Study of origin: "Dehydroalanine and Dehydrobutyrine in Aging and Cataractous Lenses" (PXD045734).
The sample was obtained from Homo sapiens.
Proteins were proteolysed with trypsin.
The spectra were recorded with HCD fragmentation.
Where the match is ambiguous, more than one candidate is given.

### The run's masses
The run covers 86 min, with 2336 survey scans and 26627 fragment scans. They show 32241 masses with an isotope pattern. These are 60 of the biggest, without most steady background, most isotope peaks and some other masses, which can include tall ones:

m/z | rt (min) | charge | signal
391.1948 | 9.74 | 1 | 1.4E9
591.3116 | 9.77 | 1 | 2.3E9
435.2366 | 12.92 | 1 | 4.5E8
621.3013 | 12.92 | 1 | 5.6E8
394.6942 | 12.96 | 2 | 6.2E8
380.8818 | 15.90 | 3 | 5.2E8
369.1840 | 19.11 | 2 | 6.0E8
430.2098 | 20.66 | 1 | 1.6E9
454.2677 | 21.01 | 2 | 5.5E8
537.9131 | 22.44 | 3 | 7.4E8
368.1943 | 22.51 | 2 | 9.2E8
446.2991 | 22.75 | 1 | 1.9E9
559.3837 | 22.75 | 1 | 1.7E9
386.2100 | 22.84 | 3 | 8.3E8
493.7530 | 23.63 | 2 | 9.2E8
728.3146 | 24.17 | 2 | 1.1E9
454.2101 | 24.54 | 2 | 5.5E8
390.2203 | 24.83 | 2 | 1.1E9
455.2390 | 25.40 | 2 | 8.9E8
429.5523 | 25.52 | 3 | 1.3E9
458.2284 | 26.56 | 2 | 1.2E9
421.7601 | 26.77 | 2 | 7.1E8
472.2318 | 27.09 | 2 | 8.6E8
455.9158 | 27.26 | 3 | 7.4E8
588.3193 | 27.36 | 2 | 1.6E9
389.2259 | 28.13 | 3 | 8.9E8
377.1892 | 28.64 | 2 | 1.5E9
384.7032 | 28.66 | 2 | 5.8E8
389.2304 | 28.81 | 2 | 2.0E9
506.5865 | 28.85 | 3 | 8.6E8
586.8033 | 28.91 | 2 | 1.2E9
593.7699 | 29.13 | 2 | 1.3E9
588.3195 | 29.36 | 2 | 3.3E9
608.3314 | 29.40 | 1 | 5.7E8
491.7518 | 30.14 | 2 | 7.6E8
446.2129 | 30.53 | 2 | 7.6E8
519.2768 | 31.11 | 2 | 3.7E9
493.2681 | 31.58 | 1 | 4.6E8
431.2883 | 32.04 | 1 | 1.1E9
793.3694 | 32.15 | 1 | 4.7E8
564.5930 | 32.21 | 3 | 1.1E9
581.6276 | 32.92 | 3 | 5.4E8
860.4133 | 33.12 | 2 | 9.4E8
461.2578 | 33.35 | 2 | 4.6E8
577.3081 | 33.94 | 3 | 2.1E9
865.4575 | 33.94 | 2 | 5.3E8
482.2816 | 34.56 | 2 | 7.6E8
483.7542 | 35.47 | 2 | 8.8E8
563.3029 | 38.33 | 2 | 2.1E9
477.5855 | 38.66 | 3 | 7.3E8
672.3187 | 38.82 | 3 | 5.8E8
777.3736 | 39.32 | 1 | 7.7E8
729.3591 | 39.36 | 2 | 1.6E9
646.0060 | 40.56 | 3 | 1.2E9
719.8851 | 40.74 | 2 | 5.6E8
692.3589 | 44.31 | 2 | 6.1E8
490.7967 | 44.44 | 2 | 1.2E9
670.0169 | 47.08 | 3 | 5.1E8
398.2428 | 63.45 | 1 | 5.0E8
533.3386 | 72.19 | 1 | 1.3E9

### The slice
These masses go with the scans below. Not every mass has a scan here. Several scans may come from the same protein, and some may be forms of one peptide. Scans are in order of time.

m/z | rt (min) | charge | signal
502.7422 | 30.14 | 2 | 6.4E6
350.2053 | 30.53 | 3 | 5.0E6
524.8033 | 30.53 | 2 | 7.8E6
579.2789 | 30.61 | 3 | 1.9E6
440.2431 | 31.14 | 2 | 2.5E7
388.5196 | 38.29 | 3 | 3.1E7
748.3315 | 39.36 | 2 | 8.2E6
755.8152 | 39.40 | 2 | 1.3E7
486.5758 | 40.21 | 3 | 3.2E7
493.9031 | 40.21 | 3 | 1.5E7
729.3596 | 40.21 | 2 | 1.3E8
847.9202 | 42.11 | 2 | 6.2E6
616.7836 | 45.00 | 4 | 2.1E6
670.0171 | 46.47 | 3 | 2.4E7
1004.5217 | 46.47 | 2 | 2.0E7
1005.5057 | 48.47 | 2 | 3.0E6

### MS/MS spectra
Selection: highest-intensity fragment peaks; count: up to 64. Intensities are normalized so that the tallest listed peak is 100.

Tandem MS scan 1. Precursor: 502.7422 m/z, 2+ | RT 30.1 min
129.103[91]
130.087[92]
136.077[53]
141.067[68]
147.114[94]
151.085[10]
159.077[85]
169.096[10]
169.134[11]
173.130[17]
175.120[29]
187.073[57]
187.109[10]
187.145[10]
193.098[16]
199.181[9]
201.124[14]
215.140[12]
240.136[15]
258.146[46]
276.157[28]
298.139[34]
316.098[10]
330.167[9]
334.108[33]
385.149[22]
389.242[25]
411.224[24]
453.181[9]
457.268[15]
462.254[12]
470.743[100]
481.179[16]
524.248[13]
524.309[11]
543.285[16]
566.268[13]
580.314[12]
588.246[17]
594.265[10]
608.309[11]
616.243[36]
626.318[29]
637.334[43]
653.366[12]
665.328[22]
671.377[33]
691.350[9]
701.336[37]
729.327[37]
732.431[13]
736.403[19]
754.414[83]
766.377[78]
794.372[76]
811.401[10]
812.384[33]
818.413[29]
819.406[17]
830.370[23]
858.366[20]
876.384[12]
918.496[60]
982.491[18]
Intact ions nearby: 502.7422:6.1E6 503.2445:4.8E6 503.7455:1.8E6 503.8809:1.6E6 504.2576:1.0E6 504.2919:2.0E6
Candidates:
- GEM(ox)FILEK + a sodium ion in place of a proton (+21.982 Da) (site open) | 90%
Fragment matches:
129.103[91] [y1-18]
130.087[92] [y1-17]
136.077[53] [?]
141.067[68] [?]
147.114[94] [y1]
151.085[10] [?]
159.077[85] [a2]
169.096[10] [?]
169.134[11] [?]
173.130[17] [?]
175.120[29] [?]
187.073[57] [b2]
187.109[10] [?]
187.145[10] [?]
193.098[16] [?]
199.181[9] [?]
201.124[14] [?]
215.140[12] [?]
240.136[15] [?]
258.146[46] [?]
276.157[28] [?]
298.139[34] [y2]
316.098[10] [b3-18]
330.167[9] [?]
334.108[33] [b3]
385.149[22] [?]
389.242[25] [?]
411.224[24] [y3]
453.181[9] [a4]
457.268[15] [?]
462.254[12] [?]
470.743[100] [precursor-64(2+)]
481.179[16] [b4]
524.248[13] [?]
524.309[11] [y4]
543.285[16] [?]
566.268[13] [a5]
580.314[12] [?]
588.246[17] [?]
594.265[10] [b5]
608.309[11] [?]
616.243[36] [?]
626.318[29] [?]
637.334[43] [?]
653.366[12] [y5-18]
665.328[22] [?]
671.377[33] [y5]
691.350[9] [?]
701.336[37] [?]
729.327[37] [?]
732.431[13] [?]
736.403[19] [?]
754.414[83] [y6-64]
766.377[78] [?]
794.372[76] [b7-64]
811.401[10] [?]
812.384[33] [?]
818.413[29] [y6]
819.406[17] [?]
830.370[23] [?]
858.366[20] [b7]
876.384[12] [?]
918.496[60] [?]
982.491[18] [?]

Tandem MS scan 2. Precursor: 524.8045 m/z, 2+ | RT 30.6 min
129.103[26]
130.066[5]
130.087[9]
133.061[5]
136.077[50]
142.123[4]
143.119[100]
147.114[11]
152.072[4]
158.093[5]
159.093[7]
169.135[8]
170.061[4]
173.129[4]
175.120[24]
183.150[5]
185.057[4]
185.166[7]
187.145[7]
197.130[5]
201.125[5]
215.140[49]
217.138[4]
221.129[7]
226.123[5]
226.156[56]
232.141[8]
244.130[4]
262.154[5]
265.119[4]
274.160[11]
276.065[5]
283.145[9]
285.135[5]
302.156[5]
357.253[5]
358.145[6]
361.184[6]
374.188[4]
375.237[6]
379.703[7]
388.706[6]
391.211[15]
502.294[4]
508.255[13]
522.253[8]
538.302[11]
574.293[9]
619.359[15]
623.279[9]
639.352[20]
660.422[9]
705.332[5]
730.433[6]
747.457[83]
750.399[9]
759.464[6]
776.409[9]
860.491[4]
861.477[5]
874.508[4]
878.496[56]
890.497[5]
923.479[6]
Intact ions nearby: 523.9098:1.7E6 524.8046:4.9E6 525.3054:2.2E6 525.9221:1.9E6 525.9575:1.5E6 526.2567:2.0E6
Candidates:
- (cam)-LMSFRPIK | 85%
Fragment matches:
129.103[26] [y1-18]
130.066[5] [?]
130.087[9] [y1-17]
133.061[5] [?]
136.077[50] [?]
142.123[4] [?]
143.119[100] [a1]
147.114[11] [y1]
152.072[4] [?]
158.093[5] [?]
159.093[7] [?]
169.135[8] [?]
170.061[4] [?]
173.129[4] [?]
175.120[24] [?]
183.150[5] [?]
185.057[4] [?]
185.166[7] [?]
187.145[7] [?]
197.130[5] [?]
201.125[5] [?]
215.140[49] [?]
217.138[4] [?]
221.129[7] [?]
226.123[5] [?]
226.156[56] [?]
232.141[8] [?]
244.130[4] [?]
262.154[5] [?]
265.119[4] [?]
274.160[11] [a2]
276.065[5] [?]
283.145[9] [?]
285.135[5] [?]
302.156[5] [b2]
357.253[5] [y3]
358.145[6] [?]
361.184[6] [?]
374.188[4] [?]
375.237[6] [?]
379.703[7] [?]
388.706[6] [?]
391.211[15] [int(SFR)]
502.294[4] [?]
508.255[13] [?]
522.253[8] [int(MSFR)]
538.302[11] [?]
574.293[9] [?]
619.359[15] [?]
623.279[9] [?]
639.352[20] [?]
660.422[9] [y5]
705.332[5] [?]
730.433[6] [y6-17]
747.457[83] [y6]
750.399[9] [?]
759.464[6] [?]
776.409[9] [?]
860.491[4] [y7-18]
861.477[5] [y7-17]
874.508[4] [?]
878.496[56] [y7]
890.497[5] [?]
923.479[6] [?]

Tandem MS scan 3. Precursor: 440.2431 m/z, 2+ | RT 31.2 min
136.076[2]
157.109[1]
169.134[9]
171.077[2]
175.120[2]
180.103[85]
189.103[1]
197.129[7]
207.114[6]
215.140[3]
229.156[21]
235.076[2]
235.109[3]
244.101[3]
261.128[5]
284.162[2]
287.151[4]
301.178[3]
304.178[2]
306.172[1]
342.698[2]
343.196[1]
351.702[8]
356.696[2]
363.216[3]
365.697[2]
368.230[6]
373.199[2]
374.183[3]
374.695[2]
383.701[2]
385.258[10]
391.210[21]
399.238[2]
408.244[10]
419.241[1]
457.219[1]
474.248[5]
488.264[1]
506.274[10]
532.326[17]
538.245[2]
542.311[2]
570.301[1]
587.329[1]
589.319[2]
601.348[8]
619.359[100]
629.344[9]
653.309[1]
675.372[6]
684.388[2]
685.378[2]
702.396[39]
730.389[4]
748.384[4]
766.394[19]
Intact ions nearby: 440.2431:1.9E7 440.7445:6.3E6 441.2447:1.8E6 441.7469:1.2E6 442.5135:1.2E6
Candidates:
- LM(ox)SFRPI | 99%
Fragment matches:
136.076[2] [?]
157.109[1] [?]
169.134[9] [?]
171.077[2] [?]
175.120[2] [?]
180.103[85] [?]
189.103[1] [?]
197.129[7] [b2-64]
207.114[6] [int(SF-28)]
215.140[3] [?]
229.156[21] [y2]
235.076[2] [int(M(ox)S)]
235.109[3] [int(SF)]
244.101[3] [?]
261.128[5] [b2]
284.162[2] [b3-64]
287.151[4] [?]
301.178[3] [y5-18(2+)]
304.178[2] [int(FR)]
306.172[1] [?]
342.698[2] [?]
343.196[1] [?]
351.702[8] [y6-64(2+)]
356.696[2] [?]
363.216[3] [?]
365.697[2] [?]
368.230[6] [y3-17]
373.199[2] [int(SFR-18)]
374.183[3] [?]
374.695[2] [b6(2+)]
383.701[2] [y6(2+)]
385.258[10] [y3]
391.210[21] [int(SFR)]
399.238[2] [?]
408.244[10] [precursor-64(2+)]
419.241[1] [?]
457.219[1] [?]
474.248[5] [?]
488.264[1] [int(SFRP)]
506.274[10] [?]
532.326[17] [y4]
538.245[2] [int(M(ox)SFR)]
542.311[2] [?]
570.301[1] [?]
587.329[1] [b5-64]
589.319[2] [?]
601.348[8] [y5-18]
619.359[100] [y5]
629.344[9] [?]
653.309[1] [?]
675.372[6] [?]
684.388[2] [b6-64]
685.378[2] [?]
702.396[39] [y6-64]
730.389[4] [?]
748.384[4] [b6]
766.394[19] [y6]

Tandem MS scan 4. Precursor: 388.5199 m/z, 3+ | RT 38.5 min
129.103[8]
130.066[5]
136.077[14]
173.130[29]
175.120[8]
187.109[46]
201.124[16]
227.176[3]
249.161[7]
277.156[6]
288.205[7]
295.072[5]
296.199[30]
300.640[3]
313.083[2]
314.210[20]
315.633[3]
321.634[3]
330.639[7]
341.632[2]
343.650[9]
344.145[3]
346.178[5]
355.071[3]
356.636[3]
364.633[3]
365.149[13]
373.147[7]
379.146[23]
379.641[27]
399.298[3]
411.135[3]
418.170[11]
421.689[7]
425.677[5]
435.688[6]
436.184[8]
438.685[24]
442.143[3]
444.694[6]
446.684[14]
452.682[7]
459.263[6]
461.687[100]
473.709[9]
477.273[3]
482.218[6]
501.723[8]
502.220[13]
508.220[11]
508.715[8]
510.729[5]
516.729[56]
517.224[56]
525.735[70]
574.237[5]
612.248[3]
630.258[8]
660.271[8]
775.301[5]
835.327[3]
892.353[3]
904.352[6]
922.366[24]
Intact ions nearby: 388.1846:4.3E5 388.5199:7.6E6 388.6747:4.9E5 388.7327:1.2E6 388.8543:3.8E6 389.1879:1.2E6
Candidates: unknown

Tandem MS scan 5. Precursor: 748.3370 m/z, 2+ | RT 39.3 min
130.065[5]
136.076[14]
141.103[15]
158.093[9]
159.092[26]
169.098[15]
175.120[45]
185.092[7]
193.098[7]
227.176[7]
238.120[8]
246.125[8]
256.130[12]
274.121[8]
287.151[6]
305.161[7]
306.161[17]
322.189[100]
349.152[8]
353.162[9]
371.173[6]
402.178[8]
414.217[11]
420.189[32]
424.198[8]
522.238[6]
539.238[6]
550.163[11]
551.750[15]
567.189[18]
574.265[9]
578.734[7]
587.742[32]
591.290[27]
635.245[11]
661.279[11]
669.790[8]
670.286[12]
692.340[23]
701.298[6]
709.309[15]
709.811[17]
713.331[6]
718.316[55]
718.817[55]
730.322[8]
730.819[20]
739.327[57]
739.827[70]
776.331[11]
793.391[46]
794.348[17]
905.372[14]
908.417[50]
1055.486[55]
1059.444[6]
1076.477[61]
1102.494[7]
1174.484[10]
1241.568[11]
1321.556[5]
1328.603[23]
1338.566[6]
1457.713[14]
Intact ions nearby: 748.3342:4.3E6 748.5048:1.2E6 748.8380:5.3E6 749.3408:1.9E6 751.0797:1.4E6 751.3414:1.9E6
Candidates: no reliable match

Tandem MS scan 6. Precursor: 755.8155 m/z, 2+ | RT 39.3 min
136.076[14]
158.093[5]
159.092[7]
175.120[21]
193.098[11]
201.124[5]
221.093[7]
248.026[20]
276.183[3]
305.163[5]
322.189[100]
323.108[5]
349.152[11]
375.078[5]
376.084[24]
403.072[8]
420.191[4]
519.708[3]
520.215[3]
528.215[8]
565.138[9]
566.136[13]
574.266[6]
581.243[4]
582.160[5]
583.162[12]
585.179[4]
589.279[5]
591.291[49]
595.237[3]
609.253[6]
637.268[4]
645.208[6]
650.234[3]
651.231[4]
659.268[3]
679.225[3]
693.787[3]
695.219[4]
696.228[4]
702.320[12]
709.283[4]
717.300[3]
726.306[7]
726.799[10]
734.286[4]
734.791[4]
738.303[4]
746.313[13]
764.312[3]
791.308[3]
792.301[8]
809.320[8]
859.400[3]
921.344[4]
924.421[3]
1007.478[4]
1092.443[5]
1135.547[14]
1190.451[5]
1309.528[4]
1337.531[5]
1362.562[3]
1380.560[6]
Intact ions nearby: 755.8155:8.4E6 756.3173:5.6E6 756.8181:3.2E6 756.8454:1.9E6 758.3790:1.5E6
Candidates:
- GYQYLLEPGDFR with an iron(III) ion in place of three protons (+52.911 Da) (unlocalised) | 40%
Fragment matches:
136.076[14] [imm. Y]
158.093[5] [y1-17]
159.092[7] [?]
175.120[21] [y1]
193.098[11] [a2]
201.124[5] [?]
221.093[7] [b2]
248.026[20] [?]
276.183[3] [?]
305.163[5] [y2-17]
322.189[100] [y2]
323.108[5] [?]
349.152[11] [b3]
375.078[5] [?]
376.084[24] [?]
403.072[8] [?]
420.191[4] [y3-17]
519.708[3] [?]
520.215[3] [?]
528.215[8] [?]
565.138[9] [?]
566.136[13] [?]
574.266[6] [y5-17]
581.243[4] [?]
582.160[5] [?]
583.162[12] [?]
585.179[4] [?]
589.279[5] [?]
591.291[49] [y5]
595.237[3] [?]
609.253[6] [?]
637.268[4] [?]
645.208[6] [?]
650.234[3] [?]
651.231[4] [?]
659.268[3] [?]
679.225[3] [?]
693.787[3] [?]
695.219[4] [?]
696.228[4] [?]
702.320[12] [?]
709.283[4] [?]
717.300[3] [?]
726.306[7] [?]
726.799[10] [?]
734.286[4] [?]
734.791[4] [?]
738.303[4] [?]
746.313[13] [?]
764.312[3] [?]
791.308[3] [?]
792.301[8] [?]
809.320[8] [?]
859.400[3] [?]
921.344[4] [?]
924.421[3] [?]
1007.478[4] [?]
1092.443[5] [?]
1135.547[14] [?]
1190.451[5] [?]
1309.528[4] [?]
1337.531[5] [?]
1362.562[3] [?]
1380.560[6] [?]

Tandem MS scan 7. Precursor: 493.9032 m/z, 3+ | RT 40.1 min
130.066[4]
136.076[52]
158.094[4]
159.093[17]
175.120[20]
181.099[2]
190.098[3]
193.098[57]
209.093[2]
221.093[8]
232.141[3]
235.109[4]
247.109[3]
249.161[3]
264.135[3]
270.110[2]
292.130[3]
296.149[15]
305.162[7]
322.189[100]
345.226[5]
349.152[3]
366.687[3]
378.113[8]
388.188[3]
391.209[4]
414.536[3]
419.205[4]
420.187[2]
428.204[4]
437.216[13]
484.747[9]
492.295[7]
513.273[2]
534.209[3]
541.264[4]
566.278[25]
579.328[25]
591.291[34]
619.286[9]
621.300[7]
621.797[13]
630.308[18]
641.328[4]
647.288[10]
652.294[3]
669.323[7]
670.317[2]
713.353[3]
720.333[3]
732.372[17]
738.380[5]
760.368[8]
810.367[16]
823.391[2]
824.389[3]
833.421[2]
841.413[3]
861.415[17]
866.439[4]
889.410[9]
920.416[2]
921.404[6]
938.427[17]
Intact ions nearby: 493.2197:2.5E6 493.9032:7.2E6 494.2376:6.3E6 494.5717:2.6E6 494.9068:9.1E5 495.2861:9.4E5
Candidates: none found

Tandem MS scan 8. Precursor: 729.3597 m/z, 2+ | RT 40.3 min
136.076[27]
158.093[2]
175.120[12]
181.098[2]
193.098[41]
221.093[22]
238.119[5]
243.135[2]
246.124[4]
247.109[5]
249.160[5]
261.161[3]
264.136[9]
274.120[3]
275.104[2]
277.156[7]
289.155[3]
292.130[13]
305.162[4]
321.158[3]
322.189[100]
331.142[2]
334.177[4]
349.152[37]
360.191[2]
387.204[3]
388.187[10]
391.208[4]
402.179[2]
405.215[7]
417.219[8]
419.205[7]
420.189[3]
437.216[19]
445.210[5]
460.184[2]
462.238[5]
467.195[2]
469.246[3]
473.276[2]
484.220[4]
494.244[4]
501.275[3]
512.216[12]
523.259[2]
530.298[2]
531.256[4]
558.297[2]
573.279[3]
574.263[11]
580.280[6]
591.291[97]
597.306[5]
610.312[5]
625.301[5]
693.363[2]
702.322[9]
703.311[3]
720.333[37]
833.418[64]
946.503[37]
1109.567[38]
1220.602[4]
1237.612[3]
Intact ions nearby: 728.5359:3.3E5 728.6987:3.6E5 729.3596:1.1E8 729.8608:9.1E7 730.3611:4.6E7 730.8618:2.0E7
Candidates:
- GYQYLLEPGDFR | 99%
Fragment matches:
136.076[27] [imm. Y]
158.093[2] [y1-17]
175.120[12] [y1]
181.098[2] [?]
193.098[41] [a2]
221.093[22] [b2]
238.119[5] [?]
243.135[2] [int(LE)]
246.124[4] [?]
247.109[5] [?]
249.160[5] [int(YL-28)]
261.161[3] [?]
264.136[9] [int(YQ-28)]
274.120[3] [?]
275.104[2] [?]
277.156[7] [int(YL)]
289.155[3] [?]
292.130[13] [int(YQ)]
305.162[4] [y2-17]
321.158[3] [a3]
322.189[100] [y2]
331.142[2] [b3-18]
334.177[4] [?]
349.152[37] [b3]
360.191[2] [?]
387.204[3] [?]
388.187[10] [?]
391.208[4] [?]
402.179[2] [?]
405.215[7] [int(QYL)]
417.219[8] [?]
419.205[7] [y3-18]
420.189[3] [y3-17]
437.216[19] [y3]
445.210[5] [?]
460.184[2] [?]
462.238[5] [?]
467.195[2] [?]
469.246[3] [?]
473.276[2] [?]
484.220[4] [a4]
494.244[4] [?]
501.275[3] [?]
512.216[12] [b4]
523.259[2] [?]
530.298[2] [?]
531.256[4] [?]
558.297[2] [?]
573.279[3] [y5-18]
574.263[11] [y5-17]
580.280[6] [?]
591.291[97] [y5]
597.306[5] [a5]
610.312[5] [y10-18(2+)]
625.301[5] [b5]
693.363[2] [?]
702.322[9] [y6-18]
703.311[3] [y6-17]
720.333[37] [y6]
833.418[64] [y7]
946.503[37] [y8]
1109.567[38] [y9]
1220.602[4] [y10-17]
1237.612[3] [?]

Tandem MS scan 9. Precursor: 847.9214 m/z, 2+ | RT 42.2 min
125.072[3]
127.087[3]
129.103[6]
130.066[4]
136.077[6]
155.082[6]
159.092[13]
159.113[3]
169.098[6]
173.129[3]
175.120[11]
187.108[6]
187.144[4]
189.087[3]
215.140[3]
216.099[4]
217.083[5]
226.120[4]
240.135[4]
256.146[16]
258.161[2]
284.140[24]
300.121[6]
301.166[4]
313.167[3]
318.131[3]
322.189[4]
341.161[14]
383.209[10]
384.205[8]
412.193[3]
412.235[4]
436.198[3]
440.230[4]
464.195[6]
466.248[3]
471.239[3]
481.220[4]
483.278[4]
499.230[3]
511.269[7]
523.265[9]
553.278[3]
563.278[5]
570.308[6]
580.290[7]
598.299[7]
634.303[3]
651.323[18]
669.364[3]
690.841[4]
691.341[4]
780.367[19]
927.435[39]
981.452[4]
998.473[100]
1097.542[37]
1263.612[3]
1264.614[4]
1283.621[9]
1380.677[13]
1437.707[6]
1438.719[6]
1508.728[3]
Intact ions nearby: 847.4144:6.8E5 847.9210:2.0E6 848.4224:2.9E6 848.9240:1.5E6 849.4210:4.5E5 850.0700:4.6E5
Candidates:
- VSAGPWVAFEQSNFR | 99%
Fragment matches:
125.072[3] [?]
127.087[3] [int(GP-28)]
129.103[6] [?]
130.066[4] [?]
136.077[6] [?]
155.082[6] [int(GP)]
159.092[13] [imm. W]
159.113[3] [a2]
169.098[6] [b2-18]
173.129[3] [?]
175.120[11] [y1]
187.108[6] [b2]
187.144[4] [?]
189.087[3] [?]
215.140[3] [?]
216.099[4] [int(QS)]
217.083[5] [?]
226.120[4] [int(AGP)]
240.135[4] [b3-18]
256.146[16] [int(PW-28)]
258.161[2] [?]
284.140[24] [int(PW)]
300.121[6] [?]
301.166[4] [?]
313.167[3] [?]
318.131[3] [?]
322.189[4] [y2]
341.161[14] [int(GPW)]
383.209[10] [int(PWV)]
384.205[8] [?]
412.193[3] [?]
412.235[4] [?]
436.198[3] [?]
440.230[4] [int(GPWV)]
464.195[6] [?]
466.248[3] [?]
471.239[3] [?]
481.220[4] [?]
483.278[4] [?]
499.230[3] [?]
511.269[7] [?]
523.265[9] [y4]
553.278[3] [?]
563.278[5] [?]
570.308[6] [a6]
580.290[7] [b6-18]
598.299[7] [b6]
634.303[3] [y5-17]
651.323[18] [y5]
669.364[3] [?]
690.841[4] [y11(2+)]
691.341[4] [y11(2+) M+1]
780.367[19] [y6]
927.435[39] [y7]
981.452[4] [y8-17]
998.473[100] [y8]
1097.542[37] [y9]
1263.612[3] [?]
1264.614[4] [?]
1283.621[9] [y10]
1380.677[13] [y11]
1437.707[6] [y12]
1438.719[6] [y12 M+1]
1508.728[3] [y13]

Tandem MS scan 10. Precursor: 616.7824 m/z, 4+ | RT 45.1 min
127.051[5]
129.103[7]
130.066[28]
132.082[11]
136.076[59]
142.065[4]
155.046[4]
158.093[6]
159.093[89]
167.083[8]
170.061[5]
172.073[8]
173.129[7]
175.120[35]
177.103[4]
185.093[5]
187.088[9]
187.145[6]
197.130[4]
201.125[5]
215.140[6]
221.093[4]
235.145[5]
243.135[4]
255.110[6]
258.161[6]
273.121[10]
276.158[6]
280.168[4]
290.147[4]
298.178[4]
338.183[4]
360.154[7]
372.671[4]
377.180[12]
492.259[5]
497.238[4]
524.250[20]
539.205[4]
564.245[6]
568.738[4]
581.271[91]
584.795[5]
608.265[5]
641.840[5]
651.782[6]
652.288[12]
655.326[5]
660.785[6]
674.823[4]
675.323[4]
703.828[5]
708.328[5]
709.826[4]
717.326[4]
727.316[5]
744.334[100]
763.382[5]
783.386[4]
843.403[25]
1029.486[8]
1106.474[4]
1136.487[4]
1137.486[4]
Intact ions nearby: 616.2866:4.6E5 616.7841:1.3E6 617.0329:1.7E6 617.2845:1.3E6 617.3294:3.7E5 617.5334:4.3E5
Candidates:
- GNTIEIQGDDAPSLWVYGFSDR, carrying an aluminium ion in place of three protons (+23.958 Da) at an undetermined site | 90%
Fragment matches:
127.051[5] [?]
129.103[7] [?]
130.066[28] [?]
132.082[11] [?]
136.076[59] [imm. Y]
142.065[4] [?]
155.046[4] [b2-17]
158.093[6] [y1-17]
159.093[89] [imm. W]
167.083[8] [int(PS-18)]
170.061[5] [?]
172.073[8] [b2]
173.129[7] [int(SL-28)]
175.120[35] [y1]
177.103[4] [?]
185.093[5] [int(PS)]
187.088[9] [?]
187.145[6] [int(TI-28)]
197.130[4] [int(TI-18)]
201.125[5] [int(SL)]
215.140[6] [int(TI)]
221.093[4] [int(YG)]
235.145[5] [?]
243.135[4] [?]
255.110[6] [b3-18]
258.161[6] [?]
273.121[10] [b3]
276.158[6] [?]
280.168[4] [int(PSL-18)]
290.147[4] [y2]
298.178[4] [int(PSL)]
338.183[4] [?]
360.154[7] [y3-17]
372.671[4] [y6(2+)]
377.180[12] [y3]
492.259[5] [?]
497.238[4] [?]
524.250[20] [y4]
539.205[4] [b5]
564.245[6] [y5-17]
568.738[4] [?]
581.271[91] [y5]
584.795[5] [?]
608.265[5] [?]
641.840[5] [?]
651.782[6] [?]
652.288[12] [b6]
655.326[5] [?]
660.785[6] [?]
674.823[4] [?]
675.323[4] [?]
703.828[5] [?]
708.328[5] [?]
709.826[4] [?]
717.326[4] [?]
727.316[5] [?]
744.334[100] [y6]
763.382[5] [?]
783.386[4] [?]
843.403[25] [y7]
1029.486[8] [y8]
1106.474[4] [?]
1136.487[4] [?]
1137.486[4] [?]

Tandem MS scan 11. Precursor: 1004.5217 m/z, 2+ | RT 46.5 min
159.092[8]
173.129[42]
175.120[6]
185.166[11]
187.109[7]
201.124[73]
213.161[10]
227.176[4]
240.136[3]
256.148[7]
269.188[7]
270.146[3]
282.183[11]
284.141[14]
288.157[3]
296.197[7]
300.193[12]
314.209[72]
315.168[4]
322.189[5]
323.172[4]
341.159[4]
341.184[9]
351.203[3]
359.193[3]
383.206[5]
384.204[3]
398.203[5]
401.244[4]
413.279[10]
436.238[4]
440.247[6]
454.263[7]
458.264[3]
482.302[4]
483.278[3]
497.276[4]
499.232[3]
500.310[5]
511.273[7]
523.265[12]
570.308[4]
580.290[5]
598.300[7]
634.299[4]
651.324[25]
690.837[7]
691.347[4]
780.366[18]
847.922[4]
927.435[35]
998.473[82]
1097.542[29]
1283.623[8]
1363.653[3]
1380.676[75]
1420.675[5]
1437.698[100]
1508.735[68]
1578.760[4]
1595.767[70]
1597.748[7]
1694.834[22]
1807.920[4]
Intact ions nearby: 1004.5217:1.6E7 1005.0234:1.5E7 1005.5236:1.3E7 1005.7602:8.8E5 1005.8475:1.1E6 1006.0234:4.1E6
Against scan 9, this peptide measures about 313.20 Da heavier. Recurring here: scan 9's y7, y8, y9, y10, y11, y11(2+), y12 and y13. Moved by the same mass: scan 9's b2 to 500.310 (b5 here).
Candidates:
- SIIVSAGPWVAFEQSNFR | 99%
Fragment matches:
159.092[8] [imm. W]
173.129[42] [a2]
175.120[6] [y1]
185.166[11] [int(IV-28)]
187.109[7] [int(VS)]
201.124[73] [b2]
213.161[10] [int(IV)]
227.176[4] [int(II)]
240.136[3] [?]
256.148[7] [int(PW-28)]
269.188[7] [?]
270.146[3] [?]
282.183[11] [int(IVS-18)]
284.141[14] [int(PW)]
288.157[3] [?]
296.197[7] [b3-18]
300.193[12] [int(IVS)]
314.209[72] [b3]
315.168[4] [int(VSAG)]
322.189[5] [y2]
323.172[4] [?]
341.159[4] [?]
341.184[9] [?]
351.203[3] [?]
359.193[3] [?]
383.206[5] [?]
384.204[3] [?]
398.203[5] [?]
401.244[4] [?]
413.279[10] [b4]
436.238[4] [?]
440.247[6] [?]
454.263[7] [?]
458.264[3] [?]
482.302[4] [b5-18]
483.278[3] [?]
497.276[4] [?]
499.232[3] [?]
500.310[5] [b5]
511.273[7] [?]
523.265[12] [y4]
570.308[4] [?]
580.290[5] [?]
598.300[7] [?]
634.299[4] [y5-17]
651.324[25] [y5]
690.837[7] [y11(2+)]
691.347[4] [?]
780.366[18] [y6]
847.922[4] [y15(2+)]
927.435[35] [y7]
998.473[82] [y8]
1097.542[29] [y9]
1283.623[8] [y10]
1363.653[3] [y11-17]
1380.676[75] [y11]
1420.675[5] [y12-17]
1437.698[100] [y12]
1508.735[68] [y13]
1578.760[4] [?]
1595.767[70] [y14]
1597.748[7] [?]
1694.834[22] [y15]
1807.920[4] [y16]

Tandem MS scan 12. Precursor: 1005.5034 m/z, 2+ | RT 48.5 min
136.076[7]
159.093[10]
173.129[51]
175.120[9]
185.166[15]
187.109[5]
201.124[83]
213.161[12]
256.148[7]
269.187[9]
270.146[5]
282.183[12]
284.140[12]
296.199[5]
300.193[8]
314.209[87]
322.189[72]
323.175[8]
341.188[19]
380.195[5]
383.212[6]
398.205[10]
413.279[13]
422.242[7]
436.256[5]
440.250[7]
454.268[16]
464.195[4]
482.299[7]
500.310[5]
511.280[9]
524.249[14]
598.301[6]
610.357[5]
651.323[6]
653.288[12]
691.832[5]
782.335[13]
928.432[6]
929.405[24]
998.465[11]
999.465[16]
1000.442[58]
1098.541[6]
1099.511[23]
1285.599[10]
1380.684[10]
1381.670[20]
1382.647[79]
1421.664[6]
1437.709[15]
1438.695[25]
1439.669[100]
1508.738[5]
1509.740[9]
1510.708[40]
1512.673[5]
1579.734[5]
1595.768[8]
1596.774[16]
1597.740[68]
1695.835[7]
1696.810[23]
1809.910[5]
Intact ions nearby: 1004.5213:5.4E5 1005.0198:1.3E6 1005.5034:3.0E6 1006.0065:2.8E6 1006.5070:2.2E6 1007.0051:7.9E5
Compared with scan 11, the neutral mass is about 1.96 Da heavier. Recurring here: scan 11's b2, b3, b4, b5, y1 and y2. Moved by the same mass: that scan's y5 to 653.288, y6 to 782.335, y7 to 929.405, y8 to 1000.442, y9 to 1099.511.
Candidates:
- SIIVSAGPWVAFEQ(deam)SN(deam)FR | 99%
Fragment matches:
136.076[7] [?]
159.093[10] [imm. W]
173.129[51] [a2]
175.120[9] [y1]
185.166[15] [int(IV-28)]
187.109[5] [int(VS)]
201.124[83] [b2]
213.161[12] [int(IV)]
256.148[7] [int(PW-28)]
269.187[9] [?]
270.146[5] [?]
282.183[12] [int(IVS-18)]
284.140[12] [int(PW)]
296.199[5] [b3-18]
300.193[8] [int(IVS)]
314.209[87] [b3]
322.189[72] [y2]
323.175[8] [?]
341.188[19] [?]
380.195[5] [?]
383.212[6] [int(PWV)]
398.205[10] [?]
413.279[13] [b4]
422.242[7] [?]
436.256[5] [?]
440.250[7] [?]
454.268[16] [?]
464.195[4] [?]
482.299[7] [b5-18]
500.310[5] [b5]
511.280[9] [?]
524.249[14] [y4]
598.301[6] [?]
610.357[5] [b7-18]
651.323[6] [?]
653.288[12] [y5]
691.832[5] [y11(2+)]
782.335[13] [y6]
928.432[6] [?]
929.405[24] [y7]
998.465[11] [?]
999.465[16] [?]
1000.442[58] [y8]
1098.541[6] [?]
1099.511[23] [y9]
1285.599[10] [y10]
1380.684[10] [?]
1381.670[20] [?]
1382.647[79] [y11]
1421.664[6] [y12-18]
1437.709[15] [?]
1438.695[25] [?]
1439.669[100] [y12]
1508.738[5] [?]
1509.740[9] [?]
1510.708[40] [y13]
1512.673[5] [?]
1579.734[5] [y14-18]
1595.768[8] [?]
1596.774[16] [?]
1597.740[68] [y14]
1695.835[7] [?]
1696.810[23] [y15]
1809.910[5] [?]

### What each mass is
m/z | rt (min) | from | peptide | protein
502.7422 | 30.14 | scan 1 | GEM(ox)FILEK + a sodium ion in place of a proton (+21.982 Da) (site open) | CRYBB1
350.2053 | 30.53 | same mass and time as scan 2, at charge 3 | (cam)-LMSFRPIK | CRYBB1
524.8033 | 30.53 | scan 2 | (cam)-LMSFRPIK | CRYBB1
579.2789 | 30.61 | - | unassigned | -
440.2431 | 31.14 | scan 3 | LM(ox)SFRPI | CRYBB1 (or a close relative)
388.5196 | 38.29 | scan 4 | unassigned | -
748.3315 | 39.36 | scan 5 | unassigned | -
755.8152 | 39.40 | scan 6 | GYQYLLEPGDFR plus an iron(III) ion in place of three protons (+52.911 Da), site not determined (only a guess) | CRYBB1, if the peptide is right
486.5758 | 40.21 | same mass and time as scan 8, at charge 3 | GYQYLLEPGDFR | CRYBB1
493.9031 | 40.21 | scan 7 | unassigned | -
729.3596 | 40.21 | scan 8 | GYQYLLEPGDFR | CRYBB1
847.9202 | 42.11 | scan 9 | VSAGPWVAFEQSNFR | CRYBB1
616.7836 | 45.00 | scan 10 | GNTIEIQGDDAPSLWVYGFSDR with an aluminium ion in place of three protons (+23.958 Da) (unlocalised) | CRYBB1
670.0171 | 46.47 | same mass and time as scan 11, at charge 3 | SIIVSAGPWVAFEQSNFR | CRYBB1
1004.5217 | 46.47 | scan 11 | SIIVSAGPWVAFEQSNFR | CRYBB1
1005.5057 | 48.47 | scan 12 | SIIVSAGPWVAFEQ(deam)SN(deam)FR | CRYBB1

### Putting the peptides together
- Scans 1, 2, 3, 8, 9, 10, 11 and 12: 7 peptides of Beta-crystallin B1 (CRYBB1, P53674). These scans cover residues 93-118, 136-143, 161-182 and 203-214 of its 252 residues. 1 of the peptides could also come from a close relative. Scan 6 may belong here too.